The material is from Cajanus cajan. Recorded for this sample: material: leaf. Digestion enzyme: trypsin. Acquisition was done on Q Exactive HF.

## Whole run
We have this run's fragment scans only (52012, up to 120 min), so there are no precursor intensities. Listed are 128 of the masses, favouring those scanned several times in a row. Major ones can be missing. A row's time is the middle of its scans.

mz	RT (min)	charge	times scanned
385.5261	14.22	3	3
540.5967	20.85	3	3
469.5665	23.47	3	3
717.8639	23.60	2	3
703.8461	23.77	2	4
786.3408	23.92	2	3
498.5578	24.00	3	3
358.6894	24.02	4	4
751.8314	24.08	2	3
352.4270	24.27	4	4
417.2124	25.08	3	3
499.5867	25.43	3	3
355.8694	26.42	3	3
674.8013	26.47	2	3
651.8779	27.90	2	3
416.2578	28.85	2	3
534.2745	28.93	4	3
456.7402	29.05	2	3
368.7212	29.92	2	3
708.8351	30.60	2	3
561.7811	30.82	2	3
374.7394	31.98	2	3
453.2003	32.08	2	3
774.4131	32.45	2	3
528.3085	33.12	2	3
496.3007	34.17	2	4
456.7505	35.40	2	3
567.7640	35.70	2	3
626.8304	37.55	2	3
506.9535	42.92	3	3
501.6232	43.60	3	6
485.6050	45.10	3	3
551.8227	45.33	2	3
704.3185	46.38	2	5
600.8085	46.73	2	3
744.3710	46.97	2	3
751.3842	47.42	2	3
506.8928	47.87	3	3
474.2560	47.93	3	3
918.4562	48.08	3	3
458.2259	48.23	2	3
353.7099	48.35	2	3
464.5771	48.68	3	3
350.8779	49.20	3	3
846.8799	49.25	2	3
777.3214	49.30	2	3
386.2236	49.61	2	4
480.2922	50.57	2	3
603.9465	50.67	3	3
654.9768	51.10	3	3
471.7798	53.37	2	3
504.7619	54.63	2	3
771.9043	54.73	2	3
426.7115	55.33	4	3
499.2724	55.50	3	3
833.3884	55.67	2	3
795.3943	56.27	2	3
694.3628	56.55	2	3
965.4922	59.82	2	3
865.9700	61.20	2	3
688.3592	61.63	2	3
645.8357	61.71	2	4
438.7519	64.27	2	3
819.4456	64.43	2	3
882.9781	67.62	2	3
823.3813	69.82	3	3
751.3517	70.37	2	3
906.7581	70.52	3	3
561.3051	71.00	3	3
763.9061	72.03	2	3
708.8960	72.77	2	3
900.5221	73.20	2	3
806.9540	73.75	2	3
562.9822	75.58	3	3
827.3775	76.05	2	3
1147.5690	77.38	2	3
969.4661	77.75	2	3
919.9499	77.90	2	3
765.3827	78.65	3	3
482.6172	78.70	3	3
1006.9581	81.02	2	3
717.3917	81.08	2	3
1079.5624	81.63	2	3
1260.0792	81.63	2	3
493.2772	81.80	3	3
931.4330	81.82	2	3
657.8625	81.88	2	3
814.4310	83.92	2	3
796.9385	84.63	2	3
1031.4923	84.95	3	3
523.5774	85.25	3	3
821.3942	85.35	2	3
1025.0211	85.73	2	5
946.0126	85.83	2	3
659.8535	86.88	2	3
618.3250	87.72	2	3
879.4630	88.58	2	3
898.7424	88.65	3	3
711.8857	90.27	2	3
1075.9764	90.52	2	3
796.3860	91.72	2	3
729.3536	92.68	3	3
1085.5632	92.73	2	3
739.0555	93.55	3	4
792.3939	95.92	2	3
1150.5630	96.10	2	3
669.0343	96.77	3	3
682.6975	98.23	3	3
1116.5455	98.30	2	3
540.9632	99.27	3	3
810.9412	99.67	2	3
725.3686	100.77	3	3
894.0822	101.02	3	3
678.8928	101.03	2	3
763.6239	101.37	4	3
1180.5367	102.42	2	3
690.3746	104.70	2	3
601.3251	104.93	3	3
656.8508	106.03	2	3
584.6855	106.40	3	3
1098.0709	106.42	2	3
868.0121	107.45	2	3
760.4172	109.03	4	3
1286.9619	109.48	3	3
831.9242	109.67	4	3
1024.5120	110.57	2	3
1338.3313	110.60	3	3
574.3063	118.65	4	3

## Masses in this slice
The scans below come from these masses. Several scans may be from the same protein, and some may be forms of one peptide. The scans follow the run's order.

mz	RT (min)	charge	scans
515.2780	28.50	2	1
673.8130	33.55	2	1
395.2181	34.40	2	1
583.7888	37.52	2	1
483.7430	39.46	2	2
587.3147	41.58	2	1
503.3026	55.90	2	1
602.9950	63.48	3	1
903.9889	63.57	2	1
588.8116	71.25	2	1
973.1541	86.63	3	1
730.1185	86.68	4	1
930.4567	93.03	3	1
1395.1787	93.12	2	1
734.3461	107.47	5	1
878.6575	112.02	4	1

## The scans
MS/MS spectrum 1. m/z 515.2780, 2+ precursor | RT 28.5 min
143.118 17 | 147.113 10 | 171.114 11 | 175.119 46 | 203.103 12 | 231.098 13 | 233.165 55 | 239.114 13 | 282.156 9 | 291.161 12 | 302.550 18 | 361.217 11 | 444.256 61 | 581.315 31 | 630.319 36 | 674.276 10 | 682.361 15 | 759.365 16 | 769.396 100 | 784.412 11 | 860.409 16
Putative peptide: FISTHTAPR, high, 95%
Protein: GDSL esterase/lipase At1g29670 family (KK1_039585, A0A151R9B4)
Fragment matches:
- 175.119: y1
- 233.165: a2
- 239.114: int TH
- 282.156: y5-H2O++
- 291.161: y5++
- 444.256: y4
- 581.315: y5
- 682.361: y6
- 769.396: y7

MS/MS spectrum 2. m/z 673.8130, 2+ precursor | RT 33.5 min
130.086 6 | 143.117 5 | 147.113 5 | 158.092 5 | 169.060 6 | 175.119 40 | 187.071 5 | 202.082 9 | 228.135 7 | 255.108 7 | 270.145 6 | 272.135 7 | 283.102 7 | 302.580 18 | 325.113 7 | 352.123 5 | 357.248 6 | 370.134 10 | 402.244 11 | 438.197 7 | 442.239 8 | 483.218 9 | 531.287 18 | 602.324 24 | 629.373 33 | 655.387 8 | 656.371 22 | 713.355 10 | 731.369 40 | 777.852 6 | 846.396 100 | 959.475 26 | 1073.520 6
Putative peptide: EGSNIDEAEVQR, very high, 99%
Protein: Oxalate--CoA ligase (KK1_007489, A0A151U698)
Fragment matches:
- 158.092: y1-NH3
- 169.060: b2-H2O
- 175.119: y1
- 187.071: b2
- 202.082: int SN
- 228.135: int NI
- 370.134: b4-H2O
- 402.244: y3
- 483.218: b5-H2O
- 531.287: y4
- 602.324: y5
- 713.355: y6-H2O
- 731.369: y6
- 846.396: y7
- 959.475: y8
- 1073.520: y9

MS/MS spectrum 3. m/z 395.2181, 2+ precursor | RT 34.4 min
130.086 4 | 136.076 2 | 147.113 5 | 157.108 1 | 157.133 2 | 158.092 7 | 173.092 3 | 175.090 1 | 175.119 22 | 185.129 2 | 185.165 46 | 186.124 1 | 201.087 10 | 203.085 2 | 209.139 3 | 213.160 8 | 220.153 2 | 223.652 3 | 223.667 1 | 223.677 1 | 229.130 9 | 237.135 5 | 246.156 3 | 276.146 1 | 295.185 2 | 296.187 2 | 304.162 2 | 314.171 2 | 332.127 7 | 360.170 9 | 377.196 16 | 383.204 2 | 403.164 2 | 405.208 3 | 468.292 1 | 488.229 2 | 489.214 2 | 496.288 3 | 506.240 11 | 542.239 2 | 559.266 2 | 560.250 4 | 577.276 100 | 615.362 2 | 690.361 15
Putative peptide: VIAEMAR, very high, 99%
Protein: Uncharacterized protein (KK1_023678, A0A151T2J8)
Fragment matches:
- 157.108: y1-H2O
- 157.133: int IA-CO
- 158.092: y1-NH3
- 173.092: int AE-CO
- 175.090: int MA-CO
- 175.119: y1
- 185.129: int IA
- 185.165: a2
- 201.087: int AE
- 203.085: int MA
- 213.160: b2
- 229.130: y2-NH3
- 246.156: y2
- 314.171: int IAE
- 332.127: int AEM
- 360.170: y3-NH3
- 377.196: y3
- 403.164: int AEMA
- 488.229: y4-H2O
- 489.214: y4-NH3
- 506.240: y4
- 559.266: y5-H2O
- 560.250: y5-NH3
- 577.276: y5
- 690.361: y6

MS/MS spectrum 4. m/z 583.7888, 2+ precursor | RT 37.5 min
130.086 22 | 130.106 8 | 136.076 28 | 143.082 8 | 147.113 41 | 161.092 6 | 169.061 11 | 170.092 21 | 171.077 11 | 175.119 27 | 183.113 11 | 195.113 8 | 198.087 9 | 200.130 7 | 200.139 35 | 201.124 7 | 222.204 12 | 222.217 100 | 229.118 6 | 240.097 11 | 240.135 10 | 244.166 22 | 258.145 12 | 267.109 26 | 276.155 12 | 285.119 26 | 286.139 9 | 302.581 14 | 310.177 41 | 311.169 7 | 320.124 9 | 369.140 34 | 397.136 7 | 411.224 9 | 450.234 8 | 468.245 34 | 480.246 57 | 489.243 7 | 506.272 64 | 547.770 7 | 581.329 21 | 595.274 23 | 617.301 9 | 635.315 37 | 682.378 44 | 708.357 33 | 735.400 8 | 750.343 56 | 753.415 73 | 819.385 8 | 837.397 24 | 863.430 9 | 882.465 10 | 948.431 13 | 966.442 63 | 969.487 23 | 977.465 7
Putative peptide: AKEELDGFEK via the M+1 peak, high, 90%
Protein: Uncharacterized protein (KK1_023678, A0A151T2J8)
Fragment matches:
- 130.086: y1-NH3
- 147.113: y1
- 183.113: b2-NH3
- 200.139: b2
- 258.145: y2-H2O
- 276.155: y2
- 286.139: int LDG
- 311.169: b3-H2O
- 320.124: int DGF
- 480.246: y4
- 547.770: y9++
- 595.274: y5
- 708.357: y6
- 819.385: y7-H2O
- 837.397: y7
- 948.431: y8-H2O
- 966.442: y8

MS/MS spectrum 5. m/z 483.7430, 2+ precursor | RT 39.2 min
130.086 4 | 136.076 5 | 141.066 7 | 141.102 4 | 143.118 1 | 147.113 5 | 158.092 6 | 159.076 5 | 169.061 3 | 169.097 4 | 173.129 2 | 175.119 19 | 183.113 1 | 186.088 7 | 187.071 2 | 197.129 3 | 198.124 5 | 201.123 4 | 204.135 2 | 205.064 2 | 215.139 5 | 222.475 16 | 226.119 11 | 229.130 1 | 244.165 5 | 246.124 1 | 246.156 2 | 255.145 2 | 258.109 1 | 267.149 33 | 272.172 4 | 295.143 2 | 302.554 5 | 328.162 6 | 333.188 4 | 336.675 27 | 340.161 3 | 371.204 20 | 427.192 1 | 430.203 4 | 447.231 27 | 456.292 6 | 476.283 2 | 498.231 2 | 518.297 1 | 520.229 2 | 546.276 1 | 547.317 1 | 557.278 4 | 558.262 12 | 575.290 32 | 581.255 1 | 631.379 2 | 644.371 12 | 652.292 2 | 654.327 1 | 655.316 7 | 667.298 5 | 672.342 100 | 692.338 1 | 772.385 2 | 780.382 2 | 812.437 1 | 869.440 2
Putative peptide: FFPQNSAR, very high, 99%
Protein: Asparagine synthetase [glutamine-hydrolyzing] (KK1_030797, A0A151RYA8)
Fragment matches:
- 141.066: int SA-H2O
- 158.092: y1-NH3
- 159.076: int SA
- 175.119: y1
- 198.124: int PQ-CO
- 226.119: int PQ
- 229.130: y2-NH3
- 246.156: y2
- 267.149: a2
- 295.143: b2
- 328.162: y6-NH3++
- 333.188: y3
- 336.675: y6++
- 340.161: int PQN
- 427.192: int PQNS
- 430.203: y4-NH3
- 447.231: y4
- 498.231: int PQNSA
- 557.278: y5-H2O
- 558.262: y5-NH3
- 575.290: y5
- 654.327: y6-H2O
- 655.316: y6-NH3
- 672.342: y6

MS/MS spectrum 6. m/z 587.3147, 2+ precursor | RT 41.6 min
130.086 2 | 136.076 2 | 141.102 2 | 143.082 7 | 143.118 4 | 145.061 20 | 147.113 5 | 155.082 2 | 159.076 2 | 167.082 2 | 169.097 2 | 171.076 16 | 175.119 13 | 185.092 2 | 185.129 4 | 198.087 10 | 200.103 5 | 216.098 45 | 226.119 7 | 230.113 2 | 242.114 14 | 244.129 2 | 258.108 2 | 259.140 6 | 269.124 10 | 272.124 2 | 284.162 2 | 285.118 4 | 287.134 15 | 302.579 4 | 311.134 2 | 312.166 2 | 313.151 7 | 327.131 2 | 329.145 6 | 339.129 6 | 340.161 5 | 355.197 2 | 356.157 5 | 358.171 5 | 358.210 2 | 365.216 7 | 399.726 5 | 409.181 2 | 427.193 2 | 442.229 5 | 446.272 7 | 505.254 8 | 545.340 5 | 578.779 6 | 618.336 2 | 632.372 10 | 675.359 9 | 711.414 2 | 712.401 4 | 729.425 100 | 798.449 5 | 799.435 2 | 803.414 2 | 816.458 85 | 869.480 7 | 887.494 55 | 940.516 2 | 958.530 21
Putative peptide: SGAAASPSVASIR, very high, 99%
Protein: Uncharacterized protein (KK1_023678, A0A151T2J8)
Fragment matches:
- 143.082: int AA
- 145.061: b2
- 159.076: int AS
- 167.082: int SP-H2O
- 175.119: y1
- 185.092: int SP
- 198.087: b3-H2O
- 200.103: int GAA
- 216.098: b3
- 230.113: int AAS
- 259.140: a4
- 269.124: b4-H2O
- 272.124: int SPS
- 284.162: int PSV
- 287.134: b4
- 340.161: b5-H2O
- 355.197: int PSVA
- 358.171: b5
- 358.210: y3-NH3
- 365.216: y7++
- 399.726: y8-H2O++
- 427.193: b6-H2O
- 442.229: int PSVAS
- 446.272: y4
- 545.340: y5
- 632.372: y6
- 711.414: y7-H2O
- 712.401: y7-NH3
- 729.425: y7
- 798.449: y8-H2O
- 799.435: y8-NH3
- 816.458: y8
- 869.480: y9-H2O
- 887.494: y9
- 940.516: y10-H2O
- 958.530: y10

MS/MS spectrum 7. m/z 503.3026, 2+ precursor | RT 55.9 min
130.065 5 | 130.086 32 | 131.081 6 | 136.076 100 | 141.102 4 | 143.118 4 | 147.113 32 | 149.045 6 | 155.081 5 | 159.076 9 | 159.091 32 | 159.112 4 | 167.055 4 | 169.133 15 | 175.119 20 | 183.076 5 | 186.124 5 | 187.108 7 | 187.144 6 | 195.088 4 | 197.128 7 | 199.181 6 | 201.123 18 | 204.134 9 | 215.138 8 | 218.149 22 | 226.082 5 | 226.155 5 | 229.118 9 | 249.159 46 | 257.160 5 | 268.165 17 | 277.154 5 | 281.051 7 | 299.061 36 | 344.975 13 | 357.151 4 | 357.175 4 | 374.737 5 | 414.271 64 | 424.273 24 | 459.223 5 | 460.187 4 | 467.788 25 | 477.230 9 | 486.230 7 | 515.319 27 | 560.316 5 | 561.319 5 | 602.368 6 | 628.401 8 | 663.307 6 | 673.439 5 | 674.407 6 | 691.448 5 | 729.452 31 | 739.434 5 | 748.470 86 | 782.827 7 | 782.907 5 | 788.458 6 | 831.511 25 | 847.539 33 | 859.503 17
Putative peptide: LYTITPVAK, very high, 99%
Protein: caffeate O-methyltransferase (KK1_011295, A0A151TYC1)
Fragment matches:
- 130.086: y1-NH3
- 136.076: immonium Y
- 147.113: y1
- 169.133: int PV-CO
- 187.144: int TI-CO
- 197.128: int PV
- 201.123: y2-NH3
- 215.138: int TI
- 218.149: y2
- 249.159: a2
- 268.165: int PVA
- 277.154: b2
- 414.271: y4
- 515.319: y5
- 628.401: y6
- 729.452: y7
- 788.458: b7
- 859.503: b8

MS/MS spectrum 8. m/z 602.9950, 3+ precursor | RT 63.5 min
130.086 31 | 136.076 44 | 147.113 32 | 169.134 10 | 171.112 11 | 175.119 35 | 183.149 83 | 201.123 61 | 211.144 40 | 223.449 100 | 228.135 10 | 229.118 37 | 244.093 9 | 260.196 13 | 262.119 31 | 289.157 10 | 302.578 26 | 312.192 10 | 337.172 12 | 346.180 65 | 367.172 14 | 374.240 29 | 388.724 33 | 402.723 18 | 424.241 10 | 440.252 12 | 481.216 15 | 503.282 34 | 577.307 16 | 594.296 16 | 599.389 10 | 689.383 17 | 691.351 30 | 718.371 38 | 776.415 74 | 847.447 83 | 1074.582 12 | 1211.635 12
Putative peptide: GVPLTQHNLASSVENIK, very high, 99%
Protein: Oxalate--CoA ligase (KK1_007489, A0A151U698)
Fragment matches:
- 130.086: y1-NH3
- 147.113: y1
- 260.196: y2
- 312.192: int PLT
- 367.172: int TQH
- 374.240: y3
- 440.252: int PLTQ
- 481.216: int TQHN
- 503.282: y4
- 577.307: int PLTQH
- 689.383: y6
- 691.351: int PLTQHN
- 776.415: y7
- 847.447: b8
- 1074.582: y10
- 1211.635: y11

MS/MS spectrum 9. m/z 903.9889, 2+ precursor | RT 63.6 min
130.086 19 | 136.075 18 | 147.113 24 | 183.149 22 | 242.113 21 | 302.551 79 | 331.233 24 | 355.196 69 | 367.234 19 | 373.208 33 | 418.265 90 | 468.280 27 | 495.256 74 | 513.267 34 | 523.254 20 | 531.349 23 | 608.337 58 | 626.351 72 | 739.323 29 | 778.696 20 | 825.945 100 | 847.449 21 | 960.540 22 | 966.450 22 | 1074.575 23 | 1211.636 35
The same neutral mass as scan 8, at another charge and at about the same time. Recurring here: scan 8's b8, y1, y10 and y11.
Putative peptide: GVPLTQHNLASSVENIK, very high, 99%
Protein: Oxalate--CoA ligase (KK1_007489, A0A151U698)
Fragment matches:
- 130.086: y1-NH3
- 147.113: y1
- 367.234: b4
- 468.280: b5
- 825.945: y15++
- 847.449: b8
- 1074.575: y10
- 1211.636: y11

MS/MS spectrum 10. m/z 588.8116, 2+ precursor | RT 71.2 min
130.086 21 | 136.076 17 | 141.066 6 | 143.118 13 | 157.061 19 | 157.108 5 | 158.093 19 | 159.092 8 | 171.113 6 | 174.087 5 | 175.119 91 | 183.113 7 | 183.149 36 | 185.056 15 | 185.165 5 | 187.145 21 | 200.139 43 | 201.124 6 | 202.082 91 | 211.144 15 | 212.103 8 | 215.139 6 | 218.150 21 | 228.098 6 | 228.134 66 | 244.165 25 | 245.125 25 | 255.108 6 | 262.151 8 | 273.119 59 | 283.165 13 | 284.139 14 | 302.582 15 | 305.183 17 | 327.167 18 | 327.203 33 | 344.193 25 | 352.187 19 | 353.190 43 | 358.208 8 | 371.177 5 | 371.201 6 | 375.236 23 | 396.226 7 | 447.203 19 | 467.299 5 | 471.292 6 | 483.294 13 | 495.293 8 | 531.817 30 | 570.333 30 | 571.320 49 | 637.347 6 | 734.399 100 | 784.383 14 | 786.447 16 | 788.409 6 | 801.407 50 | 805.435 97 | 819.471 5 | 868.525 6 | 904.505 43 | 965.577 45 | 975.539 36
Putative peptide: SNAVAPWYIR, very high, 99%
Protein: Tropinone reductase isogeny (KK1_050287, A0A151UHL3)
Fragment matches:
- 136.076: immonium Y
- 143.118: int AV-CO
- 157.108: y1-H2O
- 158.093: y1-NH3
- 159.092: immonium W
- 171.113: int AV
- 174.087: a2
- 175.119: y1
- 185.056: b2-NH3
- 202.082: b2
- 245.125: a3
- 255.108: b3-H2O
- 273.119: b3
- 284.139: int PW
- 447.203: int PWY
- 637.347: y4
- 734.399: y5
- 788.409: y6-NH3
- 805.435: y6
- 904.505: y7
- 975.539: y8

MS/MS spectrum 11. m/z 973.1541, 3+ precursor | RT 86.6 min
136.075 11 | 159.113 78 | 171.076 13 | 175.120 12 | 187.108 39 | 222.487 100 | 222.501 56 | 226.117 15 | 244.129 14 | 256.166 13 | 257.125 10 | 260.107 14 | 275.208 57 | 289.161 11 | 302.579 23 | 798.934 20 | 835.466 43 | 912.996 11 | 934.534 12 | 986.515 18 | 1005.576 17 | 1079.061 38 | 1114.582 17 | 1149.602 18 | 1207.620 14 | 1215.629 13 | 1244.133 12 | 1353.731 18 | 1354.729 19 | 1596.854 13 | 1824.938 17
Putative peptide: SVGSTGMAAGQFLDLEGGPHAVGFIQDKK, high, 90%
Protein: Uncharacterized protein (KK1_023678, A0A151T2J8)
Fragment matches:
- 159.113: a2
- 187.108: b2
- 226.117: b3-H2O
- 244.129: b3
- 257.125: int AGQ
- 260.107: int GMA
- 275.208: y2
- 835.466: y7
- 934.534: y8
- 1005.576: y9
- 1149.602: y22++
- 1353.731: y13
- 1354.729: y13 13C

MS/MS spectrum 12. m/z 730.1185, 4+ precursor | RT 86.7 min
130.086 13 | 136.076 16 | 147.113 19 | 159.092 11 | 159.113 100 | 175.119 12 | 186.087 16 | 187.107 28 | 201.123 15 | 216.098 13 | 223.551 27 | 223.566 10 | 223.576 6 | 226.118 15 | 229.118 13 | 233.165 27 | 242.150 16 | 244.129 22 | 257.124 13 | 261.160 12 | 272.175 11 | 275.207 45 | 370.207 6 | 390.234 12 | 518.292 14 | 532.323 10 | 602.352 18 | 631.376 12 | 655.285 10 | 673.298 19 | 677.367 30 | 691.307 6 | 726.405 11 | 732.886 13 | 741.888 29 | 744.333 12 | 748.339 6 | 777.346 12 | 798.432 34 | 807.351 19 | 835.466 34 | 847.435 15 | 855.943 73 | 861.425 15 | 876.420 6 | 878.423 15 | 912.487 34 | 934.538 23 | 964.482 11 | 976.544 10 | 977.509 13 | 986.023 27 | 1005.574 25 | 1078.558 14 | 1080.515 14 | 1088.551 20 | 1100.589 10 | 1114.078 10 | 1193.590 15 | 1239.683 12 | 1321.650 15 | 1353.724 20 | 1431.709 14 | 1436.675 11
Same neutral mass as scan 11, at another charge and at about the same time. Recurring here: scan 11's b2, b3, y2, y7, y8, y9 and y13.
Putative peptide: SVGSTGMAAGQFLDLEGGPHAVGFIQDKK, very high, 99%
Protein: Uncharacterized protein (KK1_023678, A0A151T2J8)
Fragment matches:
- 130.086: y1-NH3
- 147.113: y1
- 159.113: a2
- 186.087: int GQ
- 187.107: b2
- 201.123: int LD-CO
- 226.118: b3-H2O
- 229.118: int LD
- 233.165: int FL-CO
- 242.150: int IQ
- 244.129: b3
- 257.124: int AGQ
- 261.160: int FL
- 275.207: y2
- 390.234: y3
- 518.292: y4
- 631.376: y5
- 673.298: b8-H2O
- 677.367: y13++
- 691.307: b8
- 732.886: y14-H2O++
- 741.888: y14++
- 744.333: b9-H2O
- 798.432: y15++
- 835.466: y7
- 847.435: y16-NH3++
- 855.943: y16++
- 912.487: y17++
- 934.538: y8
- 977.509: y18-NH3++
- 986.023: y18++
- 1005.574: y9
- 1078.558: y20++
- 1114.078: y21++
- 1239.683: y11
- 1353.724: y13

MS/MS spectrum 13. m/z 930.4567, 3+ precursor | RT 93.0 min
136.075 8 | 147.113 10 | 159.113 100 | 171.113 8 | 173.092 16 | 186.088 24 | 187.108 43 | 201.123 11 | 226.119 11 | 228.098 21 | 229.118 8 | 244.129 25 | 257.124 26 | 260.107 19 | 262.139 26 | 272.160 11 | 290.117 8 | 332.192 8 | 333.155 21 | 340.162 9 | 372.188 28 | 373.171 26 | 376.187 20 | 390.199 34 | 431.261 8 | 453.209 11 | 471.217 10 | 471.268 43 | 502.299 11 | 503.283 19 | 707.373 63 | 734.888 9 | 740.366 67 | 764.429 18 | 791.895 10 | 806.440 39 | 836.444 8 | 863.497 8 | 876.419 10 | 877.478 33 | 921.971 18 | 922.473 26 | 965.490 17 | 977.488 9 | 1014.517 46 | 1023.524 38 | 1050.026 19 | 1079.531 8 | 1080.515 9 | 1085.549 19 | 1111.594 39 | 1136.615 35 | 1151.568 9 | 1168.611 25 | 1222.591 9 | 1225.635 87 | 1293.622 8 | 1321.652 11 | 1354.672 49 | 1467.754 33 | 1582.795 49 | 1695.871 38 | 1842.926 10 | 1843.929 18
Against scan 11, the neutral mass is about 128.09 Da lighter. Shared peaks include scan 11's b2 and b3. Moved by the same mass: scan 11's y2 to 147.113 (y1 here), y7 to 707.373 (y6 here), y8 to 806.440 (y7 here), y9 to 877.478 (y8 here), y13 to 1225.635 (y12 here).
Putative peptide: SVGSTGMAAGQFLDLEGGPHAVGFIQDK, very high, 99%
Protein: Uncharacterized protein (KK1_023678, A0A151T2J8)
Fragment matches:
- 147.113: y1
- 159.113: a2
- 171.113: int AV
- 186.088: int GQ
- 187.108: b2
- 201.123: int LD-CO
- 226.119: b3-H2O
- 229.118: int LD
- 244.129: b3
- 257.124: int AGQ
- 260.107: int GMA
- 262.139: y2
- 290.117: int TGM
- 333.155: int GQF
- 372.188: y3-H2O
- 373.171: y3-NH3
- 376.187: int FLD
- 390.199: y3
- 471.217: b6-H2O
- 503.283: y4
- 707.373: y6
- 791.895: y15++
- 806.440: y7
- 877.478: y8
- 921.971: y17++
- 922.473: y17++ 13C
- 977.488: y18-NH3++
- 1050.026: y20++
- 1085.549: y21++
- 1111.594: y10
- 1168.611: y11
- 1225.635: y12
- 1293.622: y26-NH3++
- 1354.672: y13
- 1467.754: y14
- 1582.795: y15
- 1695.871: y16
- 1842.926: y17
- 1843.929: y17 13C
Probable second peptide in the scan: TAVATDTILNQQGQNVIC[Carbamidomethyl]VYVAVGQK [z=3] - b2 173.092, b3 272.160, y3 332.192, y4 431.261, y5 502.299, y7 764.429, y8 863.497, y9 1023.524, y10 1136.615

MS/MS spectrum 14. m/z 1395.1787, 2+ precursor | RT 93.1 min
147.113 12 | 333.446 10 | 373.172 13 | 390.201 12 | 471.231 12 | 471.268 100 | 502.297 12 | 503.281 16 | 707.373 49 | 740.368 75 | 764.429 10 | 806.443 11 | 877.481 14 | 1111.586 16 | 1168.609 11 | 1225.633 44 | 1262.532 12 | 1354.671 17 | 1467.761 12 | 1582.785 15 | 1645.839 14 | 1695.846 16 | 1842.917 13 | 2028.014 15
The same neutral mass as scan 13, in a different charge state and at about the same time. Shared peaks include that scan's y8, y10, y11, y12, y13, y14, y15 and y17.
Putative peptide: SVGSTGMAAGQFLDLEGGPHAVGFIQDK, very high, 99%
Protein: Uncharacterized protein (KK1_023678, A0A151T2J8)
Fragment matches:
- 147.113: y1
- 373.172: y3-NH3
- 390.201: y3
- 503.281: y4
- 707.373: y6
- 806.443: y7
- 877.481: y8
- 1111.586: y10
- 1168.609: y11
- 1225.633: y12
- 1354.671: y13
- 1467.761: y14
- 1582.785: y15
- 1842.917: y17
- 2028.014: y19

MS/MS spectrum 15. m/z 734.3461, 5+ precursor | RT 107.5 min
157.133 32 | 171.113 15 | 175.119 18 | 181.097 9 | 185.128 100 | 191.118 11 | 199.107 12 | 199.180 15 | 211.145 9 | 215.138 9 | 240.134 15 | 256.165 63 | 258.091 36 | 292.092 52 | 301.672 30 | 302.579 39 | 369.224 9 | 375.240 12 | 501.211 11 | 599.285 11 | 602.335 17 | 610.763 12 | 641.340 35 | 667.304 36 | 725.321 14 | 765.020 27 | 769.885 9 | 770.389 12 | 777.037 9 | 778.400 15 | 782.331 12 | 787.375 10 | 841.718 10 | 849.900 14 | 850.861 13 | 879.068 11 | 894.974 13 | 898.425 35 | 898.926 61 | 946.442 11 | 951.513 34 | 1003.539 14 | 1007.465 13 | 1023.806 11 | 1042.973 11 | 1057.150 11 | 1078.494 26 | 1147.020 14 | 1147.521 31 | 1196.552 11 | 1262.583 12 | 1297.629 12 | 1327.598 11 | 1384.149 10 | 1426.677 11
Putative peptide: LAAFPTAC[Carbamidomethyl]ALEMVHAASLIHDDLPC[Carbamidomethyl]MDDSPSRR, high, 90%
Protein: Uncharacterized protein (KK1_023678, A0A151T2J8)
Fragment matches:
- 157.133: a2
- 175.119: y1
- 185.128: b2
- 256.165: b3
- 301.672: y5++
- 501.211: int PTAC[Carbamidomethyl]A
- 602.335: y5
- 610.763: y10++
- 667.304: y11++
- 765.020: y20+++
- 782.331: y13++
- 841.718: y22+++
- 850.861: y14++
- 1007.465: y17++
- 1042.973: y18++
- 1078.494: y19++
- 1147.020: y20++
- 1147.521: y20++ 13C
- 1196.552: y21++

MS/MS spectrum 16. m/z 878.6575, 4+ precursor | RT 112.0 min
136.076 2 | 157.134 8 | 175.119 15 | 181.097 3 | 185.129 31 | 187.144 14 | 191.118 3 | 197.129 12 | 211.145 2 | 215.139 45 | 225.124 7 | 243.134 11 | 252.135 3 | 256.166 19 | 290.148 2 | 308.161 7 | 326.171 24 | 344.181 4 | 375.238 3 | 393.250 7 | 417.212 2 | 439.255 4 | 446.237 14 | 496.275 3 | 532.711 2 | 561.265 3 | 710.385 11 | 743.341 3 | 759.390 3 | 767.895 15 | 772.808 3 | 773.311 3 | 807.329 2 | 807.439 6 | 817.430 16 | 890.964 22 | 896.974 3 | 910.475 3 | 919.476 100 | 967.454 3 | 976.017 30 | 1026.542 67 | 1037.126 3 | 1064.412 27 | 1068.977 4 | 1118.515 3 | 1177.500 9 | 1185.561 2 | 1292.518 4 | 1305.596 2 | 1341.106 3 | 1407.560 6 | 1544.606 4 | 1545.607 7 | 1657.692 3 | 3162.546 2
Compared with scan 15, this peptide measures about 156.09 Da lighter. Recurring here: scan 15's b2, b3 and y1. Shifted by that mass, divided by the ion's charge: that scan's y5 to 446.237 (y4 here), y10++ to 532.711 (y9++ here), y14++ to 772.808 (y13++ here), y20++ to 1068.977 (y19++ here), y21++ to 1118.515 (y20++ here).
Putative peptide: LAAFPTAC[Carbamidomethyl]ALEMVHAASLIHDDLPC[Carbamidomethyl]MDDSPSR, high, 90%
Protein: Uncharacterized protein (KK1_023678, A0A151T2J8)
Fragment matches:
- 157.134: a2
- 175.119: y1
- 185.129: b2
- 256.166: b3
- 290.148: int AAF
- 326.171: int DLP
- 417.212: int AFPT
- 446.237: y4
- 532.711: y9++
- 561.265: y5
- 772.808: y13++
- 773.311: y13++ 13C
- 807.329: y7
- 1037.126: y28+++
- 1064.412: y9
- 1068.977: y19++
- 1118.515: y20++
- 1177.500: y10
- 1292.518: y11
- 1407.560: y12
- 1544.606: y13
- 1545.607: y13 13C
- 1657.692: y14

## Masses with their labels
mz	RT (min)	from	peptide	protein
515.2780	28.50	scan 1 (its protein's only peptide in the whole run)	FISTHTAPR	GDSL esterase/lipase At1g29670 family (A0A151R9B4) (rests on one peptide)
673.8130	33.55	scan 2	EGSNIDEAEVQR	Oxalate--CoA ligase (A0A151U698)
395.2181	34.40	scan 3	VIAEMAR	Uncharacterized protein (A0A151T2J8)
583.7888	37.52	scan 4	AKEELDGFEK via the M+1 peak	Uncharacterized protein (A0A151T2J8)
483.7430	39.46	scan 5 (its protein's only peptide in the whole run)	FFPQNSAR	Asparagine synthetase [glutamine-hydrolyzing] (A0A151RYA8) (rests on one peptide)
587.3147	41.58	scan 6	SGAAASPSVASIR	Uncharacterized protein (A0A151T2J8)
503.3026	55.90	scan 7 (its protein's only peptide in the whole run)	LYTITPVAK	caffeate O-methyltransferase (A0A151TYC1) (rests on one peptide)
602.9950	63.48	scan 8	GVPLTQHNLASSVENIK	Oxalate--CoA ligase (A0A151U698)
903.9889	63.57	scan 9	GVPLTQHNLASSVENIK	Oxalate--CoA ligase (A0A151U698)
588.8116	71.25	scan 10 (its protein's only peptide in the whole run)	SNAVAPWYIR	Tropinone reductase isogeny (A0A151UHL3) (rests on one peptide)
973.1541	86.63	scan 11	SVGSTGMAAGQFLDLEGGPHAVGFIQDKK	Uncharacterized protein (A0A151T2J8)
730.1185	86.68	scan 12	SVGSTGMAAGQFLDLEGGPHAVGFIQDKK	Uncharacterized protein (A0A151T2J8)
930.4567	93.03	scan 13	SVGSTGMAAGQFLDLEGGPHAVGFIQDK	Uncharacterized protein (A0A151T2J8)
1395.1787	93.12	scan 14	SVGSTGMAAGQFLDLEGGPHAVGFIQDK	Uncharacterized protein (A0A151T2J8)
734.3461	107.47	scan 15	LAAFPTAC[Carbamidomethyl]ALEMVHAASLIHDDLPC[Carbamidomethyl]MDDSPSRR	Uncharacterized protein (A0A151T2J8)
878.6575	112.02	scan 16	LAAFPTAC[Carbamidomethyl]ALEMVHAASLIHDDLPC[Carbamidomethyl]MDDSPSR	Uncharacterized protein (A0A151T2J8)

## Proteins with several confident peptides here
- Scans 2, 8 and 9: 2 peptides of Oxalate--CoA ligase (KK1_007489, A0A151U698). These scans cover residues 176-192 and 458-469 of its 511 residues.
- Scans 3, 4, 6, 11, 12, 13, 14, 15 and 16: 7 peptides of Uncharacterized protein (KK1_023678, A0A151T2J8). These scans cover residues 30-42, 110-142, 188-223 and 294-303 of its 330 residues.